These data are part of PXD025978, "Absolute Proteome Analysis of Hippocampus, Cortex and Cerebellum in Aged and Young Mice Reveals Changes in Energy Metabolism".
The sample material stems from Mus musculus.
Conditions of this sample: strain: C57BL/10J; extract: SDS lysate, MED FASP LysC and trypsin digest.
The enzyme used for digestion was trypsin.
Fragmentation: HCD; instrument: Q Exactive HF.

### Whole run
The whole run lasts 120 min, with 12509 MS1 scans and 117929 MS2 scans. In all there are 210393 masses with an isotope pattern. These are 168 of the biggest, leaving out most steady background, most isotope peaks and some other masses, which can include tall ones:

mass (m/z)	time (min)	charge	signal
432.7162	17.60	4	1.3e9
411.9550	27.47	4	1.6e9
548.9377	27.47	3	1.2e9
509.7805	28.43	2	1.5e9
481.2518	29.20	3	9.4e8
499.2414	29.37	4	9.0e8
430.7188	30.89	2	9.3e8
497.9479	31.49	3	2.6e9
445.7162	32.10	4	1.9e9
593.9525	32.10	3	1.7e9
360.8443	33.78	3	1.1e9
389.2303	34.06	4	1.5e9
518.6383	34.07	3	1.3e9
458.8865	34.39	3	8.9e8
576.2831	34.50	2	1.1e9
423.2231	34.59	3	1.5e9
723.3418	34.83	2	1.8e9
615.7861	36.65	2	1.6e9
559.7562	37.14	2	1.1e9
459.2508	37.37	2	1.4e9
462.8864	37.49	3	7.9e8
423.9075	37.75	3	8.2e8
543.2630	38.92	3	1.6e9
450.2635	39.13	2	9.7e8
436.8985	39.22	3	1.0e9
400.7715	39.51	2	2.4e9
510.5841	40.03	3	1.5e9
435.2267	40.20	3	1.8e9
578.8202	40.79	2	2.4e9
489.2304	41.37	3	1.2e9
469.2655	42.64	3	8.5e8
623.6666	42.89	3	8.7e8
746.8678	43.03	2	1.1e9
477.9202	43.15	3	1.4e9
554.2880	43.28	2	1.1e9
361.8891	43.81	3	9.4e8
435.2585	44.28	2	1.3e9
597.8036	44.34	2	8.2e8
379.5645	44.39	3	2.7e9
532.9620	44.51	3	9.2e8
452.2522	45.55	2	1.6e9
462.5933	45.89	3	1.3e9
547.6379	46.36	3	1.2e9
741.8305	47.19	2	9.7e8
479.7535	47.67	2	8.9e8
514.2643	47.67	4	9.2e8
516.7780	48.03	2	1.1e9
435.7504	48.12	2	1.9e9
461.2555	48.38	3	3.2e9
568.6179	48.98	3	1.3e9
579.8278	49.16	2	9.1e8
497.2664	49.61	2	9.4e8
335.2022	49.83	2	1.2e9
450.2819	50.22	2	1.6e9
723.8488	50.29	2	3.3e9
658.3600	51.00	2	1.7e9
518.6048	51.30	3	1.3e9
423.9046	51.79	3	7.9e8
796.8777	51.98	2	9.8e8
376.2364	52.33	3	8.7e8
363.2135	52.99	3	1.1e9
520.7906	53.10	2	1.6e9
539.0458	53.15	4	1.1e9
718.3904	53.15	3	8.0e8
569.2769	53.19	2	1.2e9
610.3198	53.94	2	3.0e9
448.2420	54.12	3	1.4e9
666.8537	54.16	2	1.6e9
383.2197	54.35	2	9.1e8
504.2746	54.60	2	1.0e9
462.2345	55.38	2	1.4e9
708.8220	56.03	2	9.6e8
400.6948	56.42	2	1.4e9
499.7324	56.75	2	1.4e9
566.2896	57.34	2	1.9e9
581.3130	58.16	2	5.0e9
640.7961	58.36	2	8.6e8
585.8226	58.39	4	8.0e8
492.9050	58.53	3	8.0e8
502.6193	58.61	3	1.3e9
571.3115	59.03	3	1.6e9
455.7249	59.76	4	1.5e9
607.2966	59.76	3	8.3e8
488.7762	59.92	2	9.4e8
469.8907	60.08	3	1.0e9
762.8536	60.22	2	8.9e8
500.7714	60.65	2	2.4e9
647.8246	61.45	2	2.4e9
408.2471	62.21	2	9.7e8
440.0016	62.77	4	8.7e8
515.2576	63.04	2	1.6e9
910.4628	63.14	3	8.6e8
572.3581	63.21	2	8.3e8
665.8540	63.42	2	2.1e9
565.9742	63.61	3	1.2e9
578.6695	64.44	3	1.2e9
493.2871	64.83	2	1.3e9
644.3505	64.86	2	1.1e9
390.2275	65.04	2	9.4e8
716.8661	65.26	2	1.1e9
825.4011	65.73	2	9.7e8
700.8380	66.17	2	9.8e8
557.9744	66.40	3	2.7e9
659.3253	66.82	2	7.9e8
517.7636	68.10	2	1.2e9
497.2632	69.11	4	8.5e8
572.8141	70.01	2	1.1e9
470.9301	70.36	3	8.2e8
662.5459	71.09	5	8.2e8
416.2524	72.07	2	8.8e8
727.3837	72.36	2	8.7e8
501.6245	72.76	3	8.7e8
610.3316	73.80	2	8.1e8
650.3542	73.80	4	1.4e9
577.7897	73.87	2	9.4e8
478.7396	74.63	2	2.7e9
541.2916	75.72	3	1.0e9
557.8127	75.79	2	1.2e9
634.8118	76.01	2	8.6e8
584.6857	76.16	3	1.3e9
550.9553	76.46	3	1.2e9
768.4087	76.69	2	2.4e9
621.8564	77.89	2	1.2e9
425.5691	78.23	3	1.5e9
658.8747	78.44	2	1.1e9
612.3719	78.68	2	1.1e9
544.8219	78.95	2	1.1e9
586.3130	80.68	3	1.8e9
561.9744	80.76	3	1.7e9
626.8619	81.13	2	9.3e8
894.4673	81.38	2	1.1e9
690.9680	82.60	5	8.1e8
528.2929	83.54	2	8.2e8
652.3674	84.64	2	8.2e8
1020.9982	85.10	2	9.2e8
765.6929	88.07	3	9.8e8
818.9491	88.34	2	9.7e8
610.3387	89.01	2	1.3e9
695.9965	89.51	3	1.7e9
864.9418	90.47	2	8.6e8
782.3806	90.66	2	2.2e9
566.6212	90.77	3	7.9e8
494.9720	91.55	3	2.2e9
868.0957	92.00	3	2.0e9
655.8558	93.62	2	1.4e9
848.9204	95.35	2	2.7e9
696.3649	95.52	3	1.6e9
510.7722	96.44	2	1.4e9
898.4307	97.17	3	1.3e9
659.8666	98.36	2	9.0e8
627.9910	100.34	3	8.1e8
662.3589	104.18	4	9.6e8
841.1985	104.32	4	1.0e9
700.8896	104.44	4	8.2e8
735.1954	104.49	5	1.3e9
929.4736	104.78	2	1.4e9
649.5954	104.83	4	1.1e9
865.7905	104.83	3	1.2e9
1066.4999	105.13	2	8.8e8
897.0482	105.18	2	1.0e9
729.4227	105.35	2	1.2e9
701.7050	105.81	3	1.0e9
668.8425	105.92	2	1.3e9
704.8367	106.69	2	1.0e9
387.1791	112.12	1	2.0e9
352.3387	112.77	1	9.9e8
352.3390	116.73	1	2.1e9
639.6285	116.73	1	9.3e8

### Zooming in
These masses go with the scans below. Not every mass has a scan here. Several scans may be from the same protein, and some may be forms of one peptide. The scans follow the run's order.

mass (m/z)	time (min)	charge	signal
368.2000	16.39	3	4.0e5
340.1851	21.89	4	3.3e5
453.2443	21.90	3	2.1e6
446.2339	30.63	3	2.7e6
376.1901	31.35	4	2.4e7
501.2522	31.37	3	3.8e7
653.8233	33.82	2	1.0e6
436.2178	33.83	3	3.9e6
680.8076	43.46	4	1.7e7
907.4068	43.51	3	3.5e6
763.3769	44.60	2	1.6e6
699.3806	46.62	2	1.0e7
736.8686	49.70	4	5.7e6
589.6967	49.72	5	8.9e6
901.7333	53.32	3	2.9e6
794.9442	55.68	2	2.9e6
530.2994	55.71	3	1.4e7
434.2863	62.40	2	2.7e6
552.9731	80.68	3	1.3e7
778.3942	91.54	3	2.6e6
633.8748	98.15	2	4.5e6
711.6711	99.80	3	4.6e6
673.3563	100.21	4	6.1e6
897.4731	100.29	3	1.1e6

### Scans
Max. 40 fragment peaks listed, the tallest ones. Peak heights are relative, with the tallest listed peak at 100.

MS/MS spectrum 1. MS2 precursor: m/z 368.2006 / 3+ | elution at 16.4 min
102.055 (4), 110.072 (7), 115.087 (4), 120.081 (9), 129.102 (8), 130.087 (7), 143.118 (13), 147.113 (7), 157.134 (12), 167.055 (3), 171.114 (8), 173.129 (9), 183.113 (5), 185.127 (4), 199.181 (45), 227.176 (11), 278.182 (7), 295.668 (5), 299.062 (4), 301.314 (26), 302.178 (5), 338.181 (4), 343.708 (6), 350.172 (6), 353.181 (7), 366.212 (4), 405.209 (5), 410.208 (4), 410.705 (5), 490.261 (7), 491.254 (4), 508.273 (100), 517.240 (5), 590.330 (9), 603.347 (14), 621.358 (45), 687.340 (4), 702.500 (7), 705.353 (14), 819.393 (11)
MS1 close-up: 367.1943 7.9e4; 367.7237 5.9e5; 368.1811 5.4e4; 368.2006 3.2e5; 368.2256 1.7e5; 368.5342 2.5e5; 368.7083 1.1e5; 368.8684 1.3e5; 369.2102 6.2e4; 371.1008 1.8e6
Peptide: VALNDGETRK [0.99]
Fragment ions: [(705.353, "y6+"), (143.118, "a2+"), (819.393, "y7+"), (590.330, "y5+"), (171.114, "b2+"), (129.102, "y1-H2O+"), (353.181, "y6++"), (147.113, "y1+"), (130.087, "y1-NH3+"), (295.668, "y5++"), (410.208, "y7++"), (687.340, "y6-H2O+"), (102.055, "immonium E")]

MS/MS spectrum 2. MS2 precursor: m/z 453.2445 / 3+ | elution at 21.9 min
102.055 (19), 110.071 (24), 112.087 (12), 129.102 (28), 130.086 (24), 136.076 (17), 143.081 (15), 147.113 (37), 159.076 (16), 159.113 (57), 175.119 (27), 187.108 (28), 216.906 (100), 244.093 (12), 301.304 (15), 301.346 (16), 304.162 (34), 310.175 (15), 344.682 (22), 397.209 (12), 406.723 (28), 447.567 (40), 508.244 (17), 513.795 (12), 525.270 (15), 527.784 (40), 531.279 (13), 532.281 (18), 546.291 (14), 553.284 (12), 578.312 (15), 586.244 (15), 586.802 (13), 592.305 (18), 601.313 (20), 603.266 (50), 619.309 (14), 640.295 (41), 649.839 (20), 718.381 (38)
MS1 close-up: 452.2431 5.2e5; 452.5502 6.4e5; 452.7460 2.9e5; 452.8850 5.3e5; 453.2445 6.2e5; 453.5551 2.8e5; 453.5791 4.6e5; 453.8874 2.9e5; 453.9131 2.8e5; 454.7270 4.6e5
Peptide: RQRELEIEER [0.90]
Fragment ions: [(447.567, "precursor-NH3+++"), (527.784, "b8++"), (304.162, "y2+"), (406.723, "b6++"), (175.119, "y1+"), (601.313, "y9++"), (102.055, "immonium E"), (592.305, "b9++"), (546.291, "y4+"), (553.284, "b4-NH3+"), (112.087, "immonium R-NH3")]
Probable second peptide in the scan: SMRNNIDQSYK, charge 3, m/z 452.55; its peaks: y1+ 147.113, y2+ 310.175, y3+ 397.209, y4+ 525.270, b5+ 603.266, y5+ 640.295

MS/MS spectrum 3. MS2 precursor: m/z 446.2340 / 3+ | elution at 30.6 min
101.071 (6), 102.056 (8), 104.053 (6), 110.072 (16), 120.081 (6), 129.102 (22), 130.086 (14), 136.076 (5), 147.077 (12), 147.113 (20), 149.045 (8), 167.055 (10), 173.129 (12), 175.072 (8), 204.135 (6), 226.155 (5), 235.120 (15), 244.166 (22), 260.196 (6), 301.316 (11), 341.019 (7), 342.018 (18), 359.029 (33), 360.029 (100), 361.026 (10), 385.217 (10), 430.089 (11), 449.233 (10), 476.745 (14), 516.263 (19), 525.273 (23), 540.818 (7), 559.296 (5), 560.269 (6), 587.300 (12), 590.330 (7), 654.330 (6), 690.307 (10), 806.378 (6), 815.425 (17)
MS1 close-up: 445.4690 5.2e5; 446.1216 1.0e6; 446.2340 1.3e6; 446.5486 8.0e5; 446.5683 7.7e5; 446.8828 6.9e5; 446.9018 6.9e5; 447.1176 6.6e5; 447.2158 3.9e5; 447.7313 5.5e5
Peptide: SSLPHSQENLPK [0.99]
Fragment ions: [(525.273, "y9++"), (129.102, "y1-H2O+"), (244.166, "y2+"), (147.113, "y1+"), (516.263, "y9-H2O++"), (815.425, "y7+"), (110.072, "immonium H"), (130.086, "y1-NH3+"), (476.745, "y8++"), (147.077, "a2+"), (175.072, "b2+"), (102.056, "immonium E"), (101.071, "immonium Q"), (226.155, "y2-H2O+")]
Probable second peptide in the scan: RDLMACAQTGSGK, charge 3, m/z 446.55; its peaks: y2+ 204.135, b3+ 385.217, y5+ 449.233, b5+ 587.300, b6+ 690.307

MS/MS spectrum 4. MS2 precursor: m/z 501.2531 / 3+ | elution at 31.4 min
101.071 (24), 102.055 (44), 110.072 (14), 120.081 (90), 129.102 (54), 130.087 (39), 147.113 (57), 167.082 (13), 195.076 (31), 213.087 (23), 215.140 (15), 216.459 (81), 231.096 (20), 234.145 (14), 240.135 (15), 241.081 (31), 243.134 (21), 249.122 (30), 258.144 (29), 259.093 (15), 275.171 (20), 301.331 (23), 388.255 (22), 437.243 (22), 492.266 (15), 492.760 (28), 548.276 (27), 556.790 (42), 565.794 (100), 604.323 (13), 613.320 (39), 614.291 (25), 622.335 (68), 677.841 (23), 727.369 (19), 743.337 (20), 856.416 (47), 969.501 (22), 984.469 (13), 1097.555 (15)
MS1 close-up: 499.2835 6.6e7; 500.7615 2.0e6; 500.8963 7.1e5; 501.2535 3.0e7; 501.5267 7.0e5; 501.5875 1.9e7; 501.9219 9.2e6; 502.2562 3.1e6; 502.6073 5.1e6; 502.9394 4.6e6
Peptide: EELEQREAELQK [0.99]
Fragment ions: [(565.794, "y9++"), (622.335, "y10++"), (147.113, "y1+"), (129.102, "y1-H2O+"), (102.055, "a1+"), (556.790, "y9-H2O++"), (130.087, "y1-NH3+"), (241.081, "b2-H2O+"), (258.144, "y2-NH3+"), (492.760, "y8-NH3++"), (614.291, "b10++"), (101.071, "immonium Q"), (437.243, "y7++"), (388.255, "y3+"), (243.134, "int EL"), (231.096, "a2+"), (275.171, "y2+"), (259.093, "b2+"), (215.140, "int EL-CO"), (492.266, "y8-H2O++")]

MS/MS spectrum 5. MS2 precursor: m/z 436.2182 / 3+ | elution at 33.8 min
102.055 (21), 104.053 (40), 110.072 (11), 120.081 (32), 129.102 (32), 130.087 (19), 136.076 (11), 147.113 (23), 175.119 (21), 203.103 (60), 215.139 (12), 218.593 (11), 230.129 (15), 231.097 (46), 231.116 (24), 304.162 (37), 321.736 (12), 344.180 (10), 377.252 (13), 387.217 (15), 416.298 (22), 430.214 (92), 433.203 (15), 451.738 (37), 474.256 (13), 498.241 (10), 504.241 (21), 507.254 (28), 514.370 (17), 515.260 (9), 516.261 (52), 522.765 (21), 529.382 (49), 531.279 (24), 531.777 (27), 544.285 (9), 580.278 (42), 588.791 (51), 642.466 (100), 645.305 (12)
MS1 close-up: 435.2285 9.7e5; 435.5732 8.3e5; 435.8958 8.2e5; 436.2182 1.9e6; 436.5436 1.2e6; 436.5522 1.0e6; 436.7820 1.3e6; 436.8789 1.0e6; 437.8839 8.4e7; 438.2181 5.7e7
Peptide: QFEERLAEER [0.99]
Fragment ions: [(430.214, "precursor-H2O+++"), (516.261, "y8++"), (451.738, "y7++"), (304.162, "y2+"), (120.081, "immonium F"), (507.254, "y8-H2O++"), (175.119, "y1+"), (504.241, "y4+"), (102.055, "immonium E"), (387.217, "y6++"), (433.203, "y3+")]

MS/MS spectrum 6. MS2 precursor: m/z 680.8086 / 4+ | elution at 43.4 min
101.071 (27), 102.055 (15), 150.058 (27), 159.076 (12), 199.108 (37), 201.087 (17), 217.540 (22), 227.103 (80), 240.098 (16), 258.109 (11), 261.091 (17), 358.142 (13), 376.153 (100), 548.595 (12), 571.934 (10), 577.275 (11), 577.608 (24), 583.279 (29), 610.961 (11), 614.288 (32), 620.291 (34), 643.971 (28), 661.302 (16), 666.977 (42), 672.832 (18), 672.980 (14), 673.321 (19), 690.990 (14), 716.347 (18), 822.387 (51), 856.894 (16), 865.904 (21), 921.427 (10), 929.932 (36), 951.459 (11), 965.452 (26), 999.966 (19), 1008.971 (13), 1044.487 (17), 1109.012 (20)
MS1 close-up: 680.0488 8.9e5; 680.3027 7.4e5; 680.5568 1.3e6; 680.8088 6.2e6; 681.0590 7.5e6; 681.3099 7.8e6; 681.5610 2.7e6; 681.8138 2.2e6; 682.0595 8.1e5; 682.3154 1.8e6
Peptide: QRTNFHQRFESPDSQASAEQPEM [0.99]
Fragment ions: [(376.153, "y3+"), (227.103, "int PE"), (822.387, "b13++"), (199.108, "int PE-CO"), (929.932, "b15++"), (620.291, "b15+++"), (643.971, "b16+++"), (101.071, "a1+"), (150.058, "y1+"), (965.452, "b16++"), (577.608, "b14+++"), (865.904, "b14++"), (1109.012, "b19++"), (999.966, "b17-H2O++"), (716.347, "b11++"), (672.832, "b10++"), (1044.487, "b18++"), (201.087, "int AE"), (261.091, "y2-H2O+"), (240.098, "int EQ-H2O"), (856.894, "b14-H2O++"), (102.055, "immonium E"), (672.980, "b17+++"), (1008.971, "b17++"), (358.142, "y3-H2O+"), (548.595, "b13+++"), (159.076, "int AS"), (258.109, "int EQ"), (921.427, "b15-NH3++")]

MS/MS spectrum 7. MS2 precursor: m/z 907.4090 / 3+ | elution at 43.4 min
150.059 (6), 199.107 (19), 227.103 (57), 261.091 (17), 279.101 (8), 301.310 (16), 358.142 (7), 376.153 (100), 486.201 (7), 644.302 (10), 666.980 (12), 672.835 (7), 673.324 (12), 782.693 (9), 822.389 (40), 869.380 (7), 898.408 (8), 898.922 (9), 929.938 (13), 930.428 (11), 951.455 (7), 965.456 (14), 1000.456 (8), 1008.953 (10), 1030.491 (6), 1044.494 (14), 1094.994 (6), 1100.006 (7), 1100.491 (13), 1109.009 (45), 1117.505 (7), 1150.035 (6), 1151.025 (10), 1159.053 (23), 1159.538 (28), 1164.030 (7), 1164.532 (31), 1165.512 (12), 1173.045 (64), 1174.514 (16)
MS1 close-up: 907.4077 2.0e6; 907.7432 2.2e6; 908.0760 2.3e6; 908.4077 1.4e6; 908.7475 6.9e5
Same neutral mass as scan 6, at another charge and at about the same time. The peaks in common include scan 6's b13++, b15++, b16++, b17++, b18++, b19++, y1+ and y3+.
Peptide: QRTNFHQRFESPDSQASAEQPEM [0.90]
Fragment ions: [(376.153, "y3+"), (1173.045, "b20++"), (227.103, "int PE"), (1109.009, "b19++"), (822.389, "b13++"), (1164.532, "b20-NH3++"), (199.107, "int PE-CO"), (261.091, "y2-H2O+"), (965.456, "b16++"), (1044.494, "b18++"), (1100.491, "b19-NH3++"), (929.938, "b15++"), (1008.953, "b17++"), (1000.456, "b17-NH3++"), (279.101, "y2+"), (358.142, "y3-H2O+"), (1164.030, "b20-H2O++"), (486.201, "y4-H2O+"), (672.835, "b10++"), (1100.006, "b19-H2O++"), (150.059, "y1+")]

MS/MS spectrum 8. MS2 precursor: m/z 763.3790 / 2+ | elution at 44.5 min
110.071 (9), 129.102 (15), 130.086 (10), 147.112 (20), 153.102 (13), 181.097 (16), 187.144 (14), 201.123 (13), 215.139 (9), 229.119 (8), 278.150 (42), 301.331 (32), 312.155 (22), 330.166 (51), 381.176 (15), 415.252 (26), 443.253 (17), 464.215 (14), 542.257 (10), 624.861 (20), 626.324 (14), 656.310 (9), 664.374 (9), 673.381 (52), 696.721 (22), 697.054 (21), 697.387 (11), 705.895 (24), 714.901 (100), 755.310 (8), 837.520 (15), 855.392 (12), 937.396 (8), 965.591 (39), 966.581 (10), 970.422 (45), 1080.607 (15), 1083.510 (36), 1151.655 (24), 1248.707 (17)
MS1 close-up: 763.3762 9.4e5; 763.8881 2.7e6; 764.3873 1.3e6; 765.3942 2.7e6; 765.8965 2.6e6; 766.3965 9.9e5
Peptide: unidentified

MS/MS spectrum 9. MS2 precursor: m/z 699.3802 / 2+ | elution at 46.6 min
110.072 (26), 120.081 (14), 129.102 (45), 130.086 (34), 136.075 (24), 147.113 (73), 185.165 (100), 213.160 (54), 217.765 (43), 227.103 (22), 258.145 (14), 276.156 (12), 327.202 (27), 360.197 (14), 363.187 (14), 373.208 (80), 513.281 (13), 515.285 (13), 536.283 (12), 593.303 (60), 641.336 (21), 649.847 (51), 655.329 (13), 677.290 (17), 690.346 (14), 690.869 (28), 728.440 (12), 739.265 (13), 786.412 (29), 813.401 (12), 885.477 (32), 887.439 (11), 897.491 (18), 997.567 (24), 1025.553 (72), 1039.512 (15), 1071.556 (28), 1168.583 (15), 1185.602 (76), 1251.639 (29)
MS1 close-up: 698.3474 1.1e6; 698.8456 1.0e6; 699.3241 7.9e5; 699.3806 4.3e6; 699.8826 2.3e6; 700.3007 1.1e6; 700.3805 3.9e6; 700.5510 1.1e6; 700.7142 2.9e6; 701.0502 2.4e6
Peptide: VLNWVREQPEK [0.99]
Fragment ions: [(185.165, "a2+"), (373.208, "y3+"), (1185.602, "y9+"), (147.113, "y1+"), (1025.553, "b8+"), (593.303, "y9++"), (213.160, "b2+"), (649.847, "y10++"), (129.102, "y1-H2O+"), (130.086, "y1-NH3+"), (885.477, "y7+"), (786.412, "y6+"), (1251.639, "b10+"), (1071.556, "y8+"), (690.869, "precursor-NH3++"), (327.202, "b3+"), (227.103, "int PE"), (641.336, "y10-NH3++"), (897.491, "b7+"), (1168.583, "y9-NH3+"), (258.145, "y2-H2O+"), (513.281, "b4+"), (276.156, "y2+"), (536.283, "y8++")]

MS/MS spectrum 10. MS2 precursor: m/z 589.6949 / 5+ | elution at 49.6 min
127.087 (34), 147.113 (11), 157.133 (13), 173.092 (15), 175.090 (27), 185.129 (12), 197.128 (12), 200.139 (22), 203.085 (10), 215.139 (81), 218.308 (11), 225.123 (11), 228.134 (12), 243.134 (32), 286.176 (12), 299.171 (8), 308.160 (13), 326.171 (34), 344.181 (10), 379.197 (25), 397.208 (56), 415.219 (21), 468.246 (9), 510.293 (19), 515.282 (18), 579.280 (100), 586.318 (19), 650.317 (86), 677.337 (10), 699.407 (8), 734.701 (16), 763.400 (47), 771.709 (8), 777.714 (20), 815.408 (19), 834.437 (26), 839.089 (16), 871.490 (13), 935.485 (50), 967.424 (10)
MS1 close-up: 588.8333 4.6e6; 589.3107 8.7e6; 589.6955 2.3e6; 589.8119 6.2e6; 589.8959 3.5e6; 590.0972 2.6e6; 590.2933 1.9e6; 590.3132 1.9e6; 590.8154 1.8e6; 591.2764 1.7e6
Peptide: AMNLALETAAAQRHAADTQSSSTRSIDK [0.90]
Fragment ions: [(175.090, "a2+"), (777.714, "y22+++"), (815.408, "y23+++"), (839.089, "y24+++"), (734.701, "y21+++"), (147.113, "y1+"), (677.337, "y19+++"), (203.085, "b2+"), (299.171, "int NLA")]
Probable second peptide in the scan: EITALAPSTM(ox)K, charge 2, m/z 589.31; its peaks: b2+ 243.134, b3+ 344.181, b4+ 415.219, y5+ 579.280, y6+ 650.317, y7+ 763.400, y8+ 834.437, y9+ 935.485

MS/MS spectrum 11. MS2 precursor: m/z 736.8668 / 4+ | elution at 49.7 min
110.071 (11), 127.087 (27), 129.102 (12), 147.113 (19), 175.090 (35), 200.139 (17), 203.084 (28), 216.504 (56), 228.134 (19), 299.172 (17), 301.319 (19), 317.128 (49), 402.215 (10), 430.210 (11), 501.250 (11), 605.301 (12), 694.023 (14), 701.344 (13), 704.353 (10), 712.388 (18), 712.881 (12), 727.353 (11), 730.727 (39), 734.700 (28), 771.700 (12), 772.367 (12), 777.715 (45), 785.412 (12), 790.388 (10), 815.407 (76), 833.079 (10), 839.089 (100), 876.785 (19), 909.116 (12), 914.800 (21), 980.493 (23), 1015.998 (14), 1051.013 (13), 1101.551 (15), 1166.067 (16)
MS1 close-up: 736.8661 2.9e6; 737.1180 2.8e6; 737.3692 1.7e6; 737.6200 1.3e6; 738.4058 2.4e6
The same neutral mass as scan 10, in a different charge state and at about the same time. Recurring here: scan 10's b2+, y1+, y21+++, y22+++, y23+++ and y24+++.
Peptide: AMNLALETAAAQRHAADTQSSSTRSIDK [0.90]
Fragment ions: [(839.089, "y24+++"), (815.407, "y23+++"), (317.128, "b3+"), (777.715, "y22+++"), (175.090, "a2+"), (203.084, "b2+"), (734.700, "y21+++"), (980.493, "y9+"), (914.800, "y26+++"), (147.113, "y1+"), (876.785, "y25+++"), (228.134, "int NL"), (200.139, "int NL-CO"), (299.172, "int NLA"), (1166.067, "y22++"), (1101.551, "y21++"), (1051.013, "y20++"), (605.301, "y11++"), (129.102, "y1-H2O+"), (501.250, "b5+"), (110.071, "immonium H"), (430.210, "b4+"), (402.215, "a4+")]

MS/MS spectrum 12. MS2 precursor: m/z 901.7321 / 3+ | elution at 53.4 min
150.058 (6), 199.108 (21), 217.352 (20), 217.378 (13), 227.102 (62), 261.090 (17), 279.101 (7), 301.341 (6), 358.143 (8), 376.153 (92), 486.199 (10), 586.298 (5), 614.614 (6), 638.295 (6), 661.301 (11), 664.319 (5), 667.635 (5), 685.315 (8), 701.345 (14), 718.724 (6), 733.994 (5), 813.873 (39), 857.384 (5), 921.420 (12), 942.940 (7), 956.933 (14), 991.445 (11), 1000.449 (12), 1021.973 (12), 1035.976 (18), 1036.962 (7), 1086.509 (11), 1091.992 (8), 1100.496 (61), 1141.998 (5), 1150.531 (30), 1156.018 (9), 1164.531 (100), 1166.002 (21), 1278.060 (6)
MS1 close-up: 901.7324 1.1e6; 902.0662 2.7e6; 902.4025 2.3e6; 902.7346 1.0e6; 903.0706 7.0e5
Compared with scan 7, the neutral mass is about 17.03 Da lighter. The peaks in common include scan 7's y1+, y2+ and y3+. Shifted by that mass, divided by the ion's charge: scan 7's b10++ to 664.319, b13++ to 813.873, b15++ to 921.420, b16++ to 956.933, b17++ to 1000.449.
Peptide: (pyro)-QRTNFHQRFESPDSQASAEQPEM [0.99]
Fragment ions: [(1164.531, "b20++"), (376.153, "y3+"), (227.102, "int PE"), (1100.496, "b19++"), (813.873, "b13++"), (199.108, "int PE-CO"), (1035.976, "b18++"), (261.090, "y2-H2O+"), (956.933, "b16++"), (1000.449, "b17++"), (921.420, "b15++"), (991.445, "b17-H2O++"), (486.199, "y4-H2O+"), (1156.018, "b20-NH3++"), (358.143, "y3-H2O+"), (1091.992, "b19-NH3++"), (279.101, "y2+"), (150.058, "y1+"), (857.384, "b14++"), (664.319, "b10++")]

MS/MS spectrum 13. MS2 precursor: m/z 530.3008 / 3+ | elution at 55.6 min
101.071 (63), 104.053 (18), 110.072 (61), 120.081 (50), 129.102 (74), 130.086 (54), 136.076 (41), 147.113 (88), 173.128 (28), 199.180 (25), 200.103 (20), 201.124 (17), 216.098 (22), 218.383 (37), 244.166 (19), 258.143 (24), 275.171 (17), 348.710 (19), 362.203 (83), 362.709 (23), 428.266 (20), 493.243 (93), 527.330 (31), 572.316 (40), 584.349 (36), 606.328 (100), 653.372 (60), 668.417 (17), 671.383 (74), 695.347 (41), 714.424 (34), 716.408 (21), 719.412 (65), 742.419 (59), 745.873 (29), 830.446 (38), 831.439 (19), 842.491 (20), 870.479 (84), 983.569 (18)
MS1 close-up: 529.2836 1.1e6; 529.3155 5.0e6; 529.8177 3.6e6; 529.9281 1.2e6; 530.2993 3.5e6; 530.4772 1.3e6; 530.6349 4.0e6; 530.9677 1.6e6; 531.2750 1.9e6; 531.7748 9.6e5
Peptide: IRSAVGSAQLLMSQK [0.99]
Fragment ions: [(606.328, "y5+"), (493.243, "y4+"), (147.113, "y1+"), (870.479, "b9+"), (362.203, "y3+"), (671.383, "b7+"), (129.102, "y1-H2O+"), (719.412, "y6+"), (101.071, "immonium Q"), (653.372, "b7-H2O+"), (742.419, "b8+"), (130.086, "y1-NH3+"), (572.316, "y11-H2O++"), (830.446, "y7-NH3+"), (584.349, "b6+"), (714.424, "a8+"), (527.330, "b5+"), (258.143, "y2-NH3+"), (362.709, "b8-H2O++"), (216.098, "int SQ"), (200.103, "int AQ"), (983.569, "b10+"), (104.053, "immonium M"), (275.171, "y2+")]

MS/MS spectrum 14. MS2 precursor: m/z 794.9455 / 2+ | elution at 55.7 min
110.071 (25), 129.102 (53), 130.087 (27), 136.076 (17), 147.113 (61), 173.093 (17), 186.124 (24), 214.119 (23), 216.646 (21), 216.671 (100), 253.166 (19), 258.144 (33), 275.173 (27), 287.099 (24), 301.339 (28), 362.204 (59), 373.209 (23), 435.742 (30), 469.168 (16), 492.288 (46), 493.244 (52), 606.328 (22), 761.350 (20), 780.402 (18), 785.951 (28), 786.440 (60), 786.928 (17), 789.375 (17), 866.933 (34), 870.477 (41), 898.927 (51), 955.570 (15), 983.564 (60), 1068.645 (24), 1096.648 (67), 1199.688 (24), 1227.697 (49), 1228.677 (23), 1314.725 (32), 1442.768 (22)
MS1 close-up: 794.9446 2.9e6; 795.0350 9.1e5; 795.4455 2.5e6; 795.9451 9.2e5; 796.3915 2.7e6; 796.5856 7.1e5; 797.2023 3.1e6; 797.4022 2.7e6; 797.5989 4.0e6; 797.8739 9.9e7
The same neutral mass as scan 13, in a different charge state and at about the same time. Recurring here: that scan's b9+, b10+, y1+, y2+, y3+, y4+ and y5+.
Peptide: IRSAVGSAQLLMSQK [0.90]
Fragment ions: [(1096.648, "b11+"), (147.113, "y1+"), (983.564, "b10+"), (786.440, "precursor-NH3++"), (362.204, "y3+"), (129.102, "y1-H2O+"), (493.244, "y4+"), (1227.697, "b12+"), (492.288, "b10++"), (870.477, "b9+"), (258.144, "y2-NH3+"), (1314.725, "b13+"), (435.742, "b9++"), (785.951, "precursor-H2O++"), (130.087, "y1-NH3+"), (275.173, "y2+"), (1199.688, "a12+"), (606.328, "y5+"), (1442.768, "b14+"), (253.166, "b2-NH3+"), (955.570, "a10+")]

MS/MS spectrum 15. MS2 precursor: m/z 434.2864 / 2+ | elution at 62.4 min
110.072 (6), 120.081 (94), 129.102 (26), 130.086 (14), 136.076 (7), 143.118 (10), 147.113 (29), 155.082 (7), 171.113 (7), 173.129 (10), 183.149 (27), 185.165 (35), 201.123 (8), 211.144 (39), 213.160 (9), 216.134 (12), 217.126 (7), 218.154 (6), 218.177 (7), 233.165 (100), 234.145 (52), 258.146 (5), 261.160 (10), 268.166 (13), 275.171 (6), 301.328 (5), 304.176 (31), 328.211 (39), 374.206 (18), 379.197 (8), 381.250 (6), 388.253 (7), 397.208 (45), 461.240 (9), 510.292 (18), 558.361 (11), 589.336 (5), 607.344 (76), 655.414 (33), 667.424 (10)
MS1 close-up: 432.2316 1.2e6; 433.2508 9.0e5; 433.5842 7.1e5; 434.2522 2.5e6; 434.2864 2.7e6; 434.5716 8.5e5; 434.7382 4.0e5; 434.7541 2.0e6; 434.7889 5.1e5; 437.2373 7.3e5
Peptide: VLPGILQK [0.98]
Fragment ions: [(328.211, "y6++"), (185.165, "a2+"), (655.414, "y6+"), (147.113, "y1+"), (129.102, "y1-H2O+"), (130.086, "y1-NH3+"), (268.166, "int LPG"), (558.361, "y5+"), (213.160, "b2+"), (388.253, "y3+"), (275.171, "y2+"), (381.250, "int LPGI"), (258.146, "y2-NH3+")]

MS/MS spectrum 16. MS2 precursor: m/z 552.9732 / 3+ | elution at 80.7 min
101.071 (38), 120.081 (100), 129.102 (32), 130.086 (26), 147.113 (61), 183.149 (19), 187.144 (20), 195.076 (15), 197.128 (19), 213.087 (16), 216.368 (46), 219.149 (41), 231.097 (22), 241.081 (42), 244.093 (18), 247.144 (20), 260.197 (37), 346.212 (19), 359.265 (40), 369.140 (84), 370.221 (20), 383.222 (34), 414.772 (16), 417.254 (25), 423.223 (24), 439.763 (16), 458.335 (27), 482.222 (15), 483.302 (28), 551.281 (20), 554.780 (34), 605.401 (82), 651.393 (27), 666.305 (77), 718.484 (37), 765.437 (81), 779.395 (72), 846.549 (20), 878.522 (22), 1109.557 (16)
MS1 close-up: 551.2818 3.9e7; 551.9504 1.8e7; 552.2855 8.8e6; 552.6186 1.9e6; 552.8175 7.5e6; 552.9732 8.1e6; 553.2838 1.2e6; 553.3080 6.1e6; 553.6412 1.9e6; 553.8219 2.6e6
Peptide: VNRIPANLLDQFEK [0.99]
Fragment ions: [(120.081, "immonium F"), (765.437, "b7+"), (666.305, "y5+"), (779.395, "y6+"), (147.113, "y1+"), (101.071, "immonium Q"), (383.222, "b7++"), (129.102, "y1-H2O+"), (483.302, "b4+"), (651.393, "b6+"), (130.086, "y1-NH3+"), (423.223, "y3+"), (878.522, "b8+"), (370.221, "b3+"), (551.281, "y4+"), (244.093, "int DQ"), (439.763, "b8++")]
Probable second peptide in the scan: EEQIFVVIK, charge 2, m/z 552.82; its peaks: y2+ 260.197, y3+ 359.265, y4+ 458.335, y5+ 605.401, y6+ 718.484, y7+ 846.549

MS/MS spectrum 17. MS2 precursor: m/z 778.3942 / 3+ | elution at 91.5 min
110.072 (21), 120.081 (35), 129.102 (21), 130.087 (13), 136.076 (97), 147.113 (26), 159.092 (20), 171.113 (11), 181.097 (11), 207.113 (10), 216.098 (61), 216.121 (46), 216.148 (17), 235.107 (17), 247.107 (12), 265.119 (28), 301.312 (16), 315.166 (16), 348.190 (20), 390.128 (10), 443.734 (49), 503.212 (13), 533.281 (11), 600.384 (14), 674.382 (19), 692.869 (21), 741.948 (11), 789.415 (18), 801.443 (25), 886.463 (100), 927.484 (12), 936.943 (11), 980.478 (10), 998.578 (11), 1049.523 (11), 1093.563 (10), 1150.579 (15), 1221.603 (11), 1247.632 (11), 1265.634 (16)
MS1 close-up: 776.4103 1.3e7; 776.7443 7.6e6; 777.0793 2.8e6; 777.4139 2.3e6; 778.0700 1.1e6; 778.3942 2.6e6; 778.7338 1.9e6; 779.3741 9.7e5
Peptide: EYDLIVHQLATYPDVNNSIK as its M+1 isotope [0.90]
Fragment ions: [(886.463, "y8+"), (136.076, "immonium Y"), (443.734, "y8++"), (265.119, "a2+"), (147.113, "y1+"), (110.072, "immonium H"), (129.102, "y1-H2O+"), (674.382, "y6+"), (789.415, "y7+"), (1265.634, "b11-H2O+"), (315.166, "int NSI"), (1150.579, "y10+"), (503.212, "b4-H2O+"), (130.087, "y1-NH3+"), (1049.523, "y9+"), (1221.603, "y11+"), (390.128, "b3-H2O+"), (980.478, "b8-H2O+")]

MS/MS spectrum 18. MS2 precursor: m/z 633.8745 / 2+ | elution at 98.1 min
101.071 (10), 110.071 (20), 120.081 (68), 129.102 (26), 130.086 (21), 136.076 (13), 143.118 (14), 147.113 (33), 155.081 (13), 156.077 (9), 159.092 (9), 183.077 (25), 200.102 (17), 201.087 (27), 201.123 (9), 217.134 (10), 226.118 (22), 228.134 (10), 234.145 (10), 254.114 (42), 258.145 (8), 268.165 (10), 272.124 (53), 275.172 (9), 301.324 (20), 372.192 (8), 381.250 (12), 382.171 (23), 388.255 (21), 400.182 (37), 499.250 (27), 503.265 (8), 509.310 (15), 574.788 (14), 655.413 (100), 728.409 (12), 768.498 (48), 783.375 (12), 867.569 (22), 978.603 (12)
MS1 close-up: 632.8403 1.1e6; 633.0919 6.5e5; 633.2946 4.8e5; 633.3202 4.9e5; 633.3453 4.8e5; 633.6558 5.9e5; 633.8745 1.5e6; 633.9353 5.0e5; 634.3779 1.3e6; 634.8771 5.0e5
Against scan 15, the neutral mass is about 399.18 Da heavier. The peaks in common include scan 15's y1+, y2+, y3+ and y6+.
Peptide: (ac)-GTAQVLPGILQK [0.99]
Fragment ions: [(655.413, "y6+"), (272.124, "b3+"), (768.498, "y7+"), (254.114, "b3-H2O+"), (400.182, "b4+"), (147.113, "y1+"), (201.087, "b2+"), (499.250, "b5+"), (129.102, "y1-H2O+"), (183.077, "b2-H2O+"), (382.171, "b4-H2O+"), (867.569, "y8+"), (130.086, "y1-NH3+"), (388.255, "y3+"), (200.102, "int AQ"), (509.310, "int PGILQ"), (155.081, "int PG"), (978.603, "y9-NH3+"), (381.250, "int LPGI"), (228.134, "int QV"), (268.165, "int LPG"), (101.071, "immonium Q"), (275.172, "y2+"), (258.145, "y2-NH3+")]

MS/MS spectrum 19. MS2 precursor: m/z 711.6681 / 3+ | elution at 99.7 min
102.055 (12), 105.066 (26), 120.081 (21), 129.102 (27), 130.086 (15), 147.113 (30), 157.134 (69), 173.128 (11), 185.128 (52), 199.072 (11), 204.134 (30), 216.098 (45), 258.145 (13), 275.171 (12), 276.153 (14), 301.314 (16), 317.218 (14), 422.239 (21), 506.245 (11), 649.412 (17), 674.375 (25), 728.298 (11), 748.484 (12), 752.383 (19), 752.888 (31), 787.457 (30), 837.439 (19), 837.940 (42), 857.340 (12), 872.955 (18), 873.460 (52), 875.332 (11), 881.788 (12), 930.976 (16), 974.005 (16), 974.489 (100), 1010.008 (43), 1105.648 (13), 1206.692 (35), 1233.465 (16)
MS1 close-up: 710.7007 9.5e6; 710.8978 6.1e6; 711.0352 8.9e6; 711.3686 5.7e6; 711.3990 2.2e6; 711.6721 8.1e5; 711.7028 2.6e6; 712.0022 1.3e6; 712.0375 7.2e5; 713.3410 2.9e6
Peptide: EMEREAEENDLLEDILGK [0.90]
Fragment ions: [(787.457, "y7+"), (204.134, "y2+"), (147.113, "y1+"), (129.102, "y1-H2O+"), (674.375, "y6+"), (1233.465, "b10+"), (130.086, "y1-NH3+"), (317.218, "y3+"), (857.340, "b7-H2O+"), (102.055, "a1+"), (728.298, "b6-H2O+")]

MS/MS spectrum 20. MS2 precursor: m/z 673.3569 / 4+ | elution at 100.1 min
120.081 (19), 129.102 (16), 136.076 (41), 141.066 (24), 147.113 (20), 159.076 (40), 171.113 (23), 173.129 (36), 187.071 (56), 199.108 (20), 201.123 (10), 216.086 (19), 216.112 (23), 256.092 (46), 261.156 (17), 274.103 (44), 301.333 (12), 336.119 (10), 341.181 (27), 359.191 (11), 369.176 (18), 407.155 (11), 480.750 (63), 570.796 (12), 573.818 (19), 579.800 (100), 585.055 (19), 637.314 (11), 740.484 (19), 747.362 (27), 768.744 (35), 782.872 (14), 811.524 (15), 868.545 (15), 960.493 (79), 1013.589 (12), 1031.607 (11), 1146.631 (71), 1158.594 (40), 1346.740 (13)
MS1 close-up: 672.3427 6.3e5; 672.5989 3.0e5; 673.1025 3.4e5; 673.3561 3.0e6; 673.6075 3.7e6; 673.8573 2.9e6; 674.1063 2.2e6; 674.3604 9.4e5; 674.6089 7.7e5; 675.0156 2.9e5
Peptide: GESIPIRLFLAGYDPTPTMRDVNK [0.90]
Fragment ions: [(579.800, "y10++"), (960.493, "y8+"), (480.750, "y8++"), (187.071, "b2+"), (256.092, "b3-H2O+"), (274.103, "b3+"), (136.076, "immonium Y"), (1158.594, "y10+"), (159.076, "a2+"), (173.129, "int SI-CO"), (768.744, "y20+++"), (747.362, "y13++"), (171.113, "int PT-CO"), (147.113, "y1+"), (199.108, "int PT"), (120.081, "immonium F"), (740.484, "int PIRLFL"), (369.176, "b4-H2O+"), (261.156, "y2+"), (129.102, "y1-H2O+"), (782.872, "y14++"), (570.796, "y10-H2O++"), (637.314, "y11++"), (407.155, "int AGYD"), (201.123, "int SI"), (336.119, "int GYD")]

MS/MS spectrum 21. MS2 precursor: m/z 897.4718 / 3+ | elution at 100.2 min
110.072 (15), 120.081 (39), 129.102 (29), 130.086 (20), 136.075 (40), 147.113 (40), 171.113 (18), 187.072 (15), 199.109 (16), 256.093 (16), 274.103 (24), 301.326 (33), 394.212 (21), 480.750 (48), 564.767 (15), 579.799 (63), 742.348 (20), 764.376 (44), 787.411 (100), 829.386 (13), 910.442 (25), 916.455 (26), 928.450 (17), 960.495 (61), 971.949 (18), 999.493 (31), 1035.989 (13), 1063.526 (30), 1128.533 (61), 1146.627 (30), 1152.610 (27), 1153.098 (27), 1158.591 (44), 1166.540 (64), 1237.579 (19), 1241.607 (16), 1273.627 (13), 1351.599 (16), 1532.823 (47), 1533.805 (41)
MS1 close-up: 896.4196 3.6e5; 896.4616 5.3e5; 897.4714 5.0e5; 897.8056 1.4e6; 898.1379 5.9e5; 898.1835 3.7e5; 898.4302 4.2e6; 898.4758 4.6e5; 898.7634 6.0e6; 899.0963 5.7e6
The same neutral mass as scan 20, in a different charge state and at about the same time. The peaks in common include that scan's b2+, b3+, y1+, y8+, y8++, y10+ and y10++.
Peptide: GESIPIRLFLAGYDPTPTMRDVNK [0.90]
Fragment ions: [(579.799, "y10++"), (960.495, "y8+"), (480.750, "y8++"), (1532.823, "b14+"), (1158.591, "y10+"), (147.113, "y1+"), (136.075, "immonium Y"), (120.081, "immonium F"), (129.102, "y1-H2O+"), (1152.610, "y20++"), (274.103, "b3+"), (130.086, "y1-NH3+"), (256.093, "b3-H2O+"), (187.072, "b2+"), (1273.627, "y11+")]
Probable second peptide in the scan: AYHEQLSVAEITNACFEPANQMVK, charge 3, m/z 898.43; its peaks: b6+ 742.348, y7+ 787.411, b7+ 829.386, y8+ 916.455, b8+ 928.450, b9+ 999.493, y9+ 1063.526, b10+ 1128.533, y10+ 1166.540

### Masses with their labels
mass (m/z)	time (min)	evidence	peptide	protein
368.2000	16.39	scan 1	VALNDGETRK	Vps26a
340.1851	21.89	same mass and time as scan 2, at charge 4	RQRELEIEER	Eif3a
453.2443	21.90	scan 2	RQRELEIEER	Eif3a
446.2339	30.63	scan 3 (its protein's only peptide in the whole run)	SSLPHSQENLPK	Irf3 (rests on one peptide)
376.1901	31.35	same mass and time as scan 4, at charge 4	EELEQREAELQK	Eif3a
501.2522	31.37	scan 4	EELEQREAELQK	Eif3a
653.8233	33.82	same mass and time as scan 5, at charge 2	QFEERLAEER	Eif3a
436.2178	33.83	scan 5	QFEERLAEER	Eif3a
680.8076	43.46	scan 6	QRTNFHQRFESPDSQASAEQPEM	Vps26a
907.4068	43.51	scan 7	QRTNFHQRFESPDSQASAEQPEM	Vps26a
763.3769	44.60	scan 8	no label	-
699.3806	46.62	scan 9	VLNWVREQPEK	Eif3a
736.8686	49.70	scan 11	AMNLALETAAAQRHAADTQSSSTRSIDK	Dlgap2
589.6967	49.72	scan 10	AMNLALETAAAQRHAADTQSSSTRSIDK	Dlgap2
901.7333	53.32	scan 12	(pyro)-QRTNFHQRFESPDSQASAEQPEM	Vps26a
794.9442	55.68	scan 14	IRSAVGSAQLLMSQK	Dlgap2
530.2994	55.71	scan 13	IRSAVGSAQLLMSQK	Dlgap2
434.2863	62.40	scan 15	VLPGILQK	Dlgap2
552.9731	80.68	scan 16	VNRIPANLLDQFEK	Dlgap2
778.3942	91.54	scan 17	EYDLIVHQLATYPDVNNSIK as its M+1 isotope	Vps26a
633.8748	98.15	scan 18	(ac)-GTAQVLPGILQK	Dlgap2
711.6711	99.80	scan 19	EMEREAEENDLLEDILGK	Dlgap2
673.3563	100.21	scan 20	GESIPIRLFLAGYDPTPTMRDVNK	Vps26a
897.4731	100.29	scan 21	GESIPIRLFLAGYDPTPTMRDVNK	Vps26a

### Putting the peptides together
- Scans 1, 6, 7, 12, 17, 20 and 21: 4 peptides of Vacuolar protein sorting-associated protein 26A (Vps26a, P40336). These scans cover residues 16-25, 146-165, 243-266 and 305-327 of its 327 residues.
- Scans 2, 4, 5 and 9: 4 peptides of Eukaryotic translation initiation factor 3 subunit A (Eif3a, P23116). These scans cover residues 410-420, 592-603, 778-787 and 859-868 of its 1344 residues.
- Scans 10, 11, 13, 14, 15, 16, 18 and 19: 6 peptides of Disks large-associated protein 2 (Dlgap2, Q8BJ42). These scans cover residues 2-13, 188-201, 676-703 and 892-924 of its 1059 residues.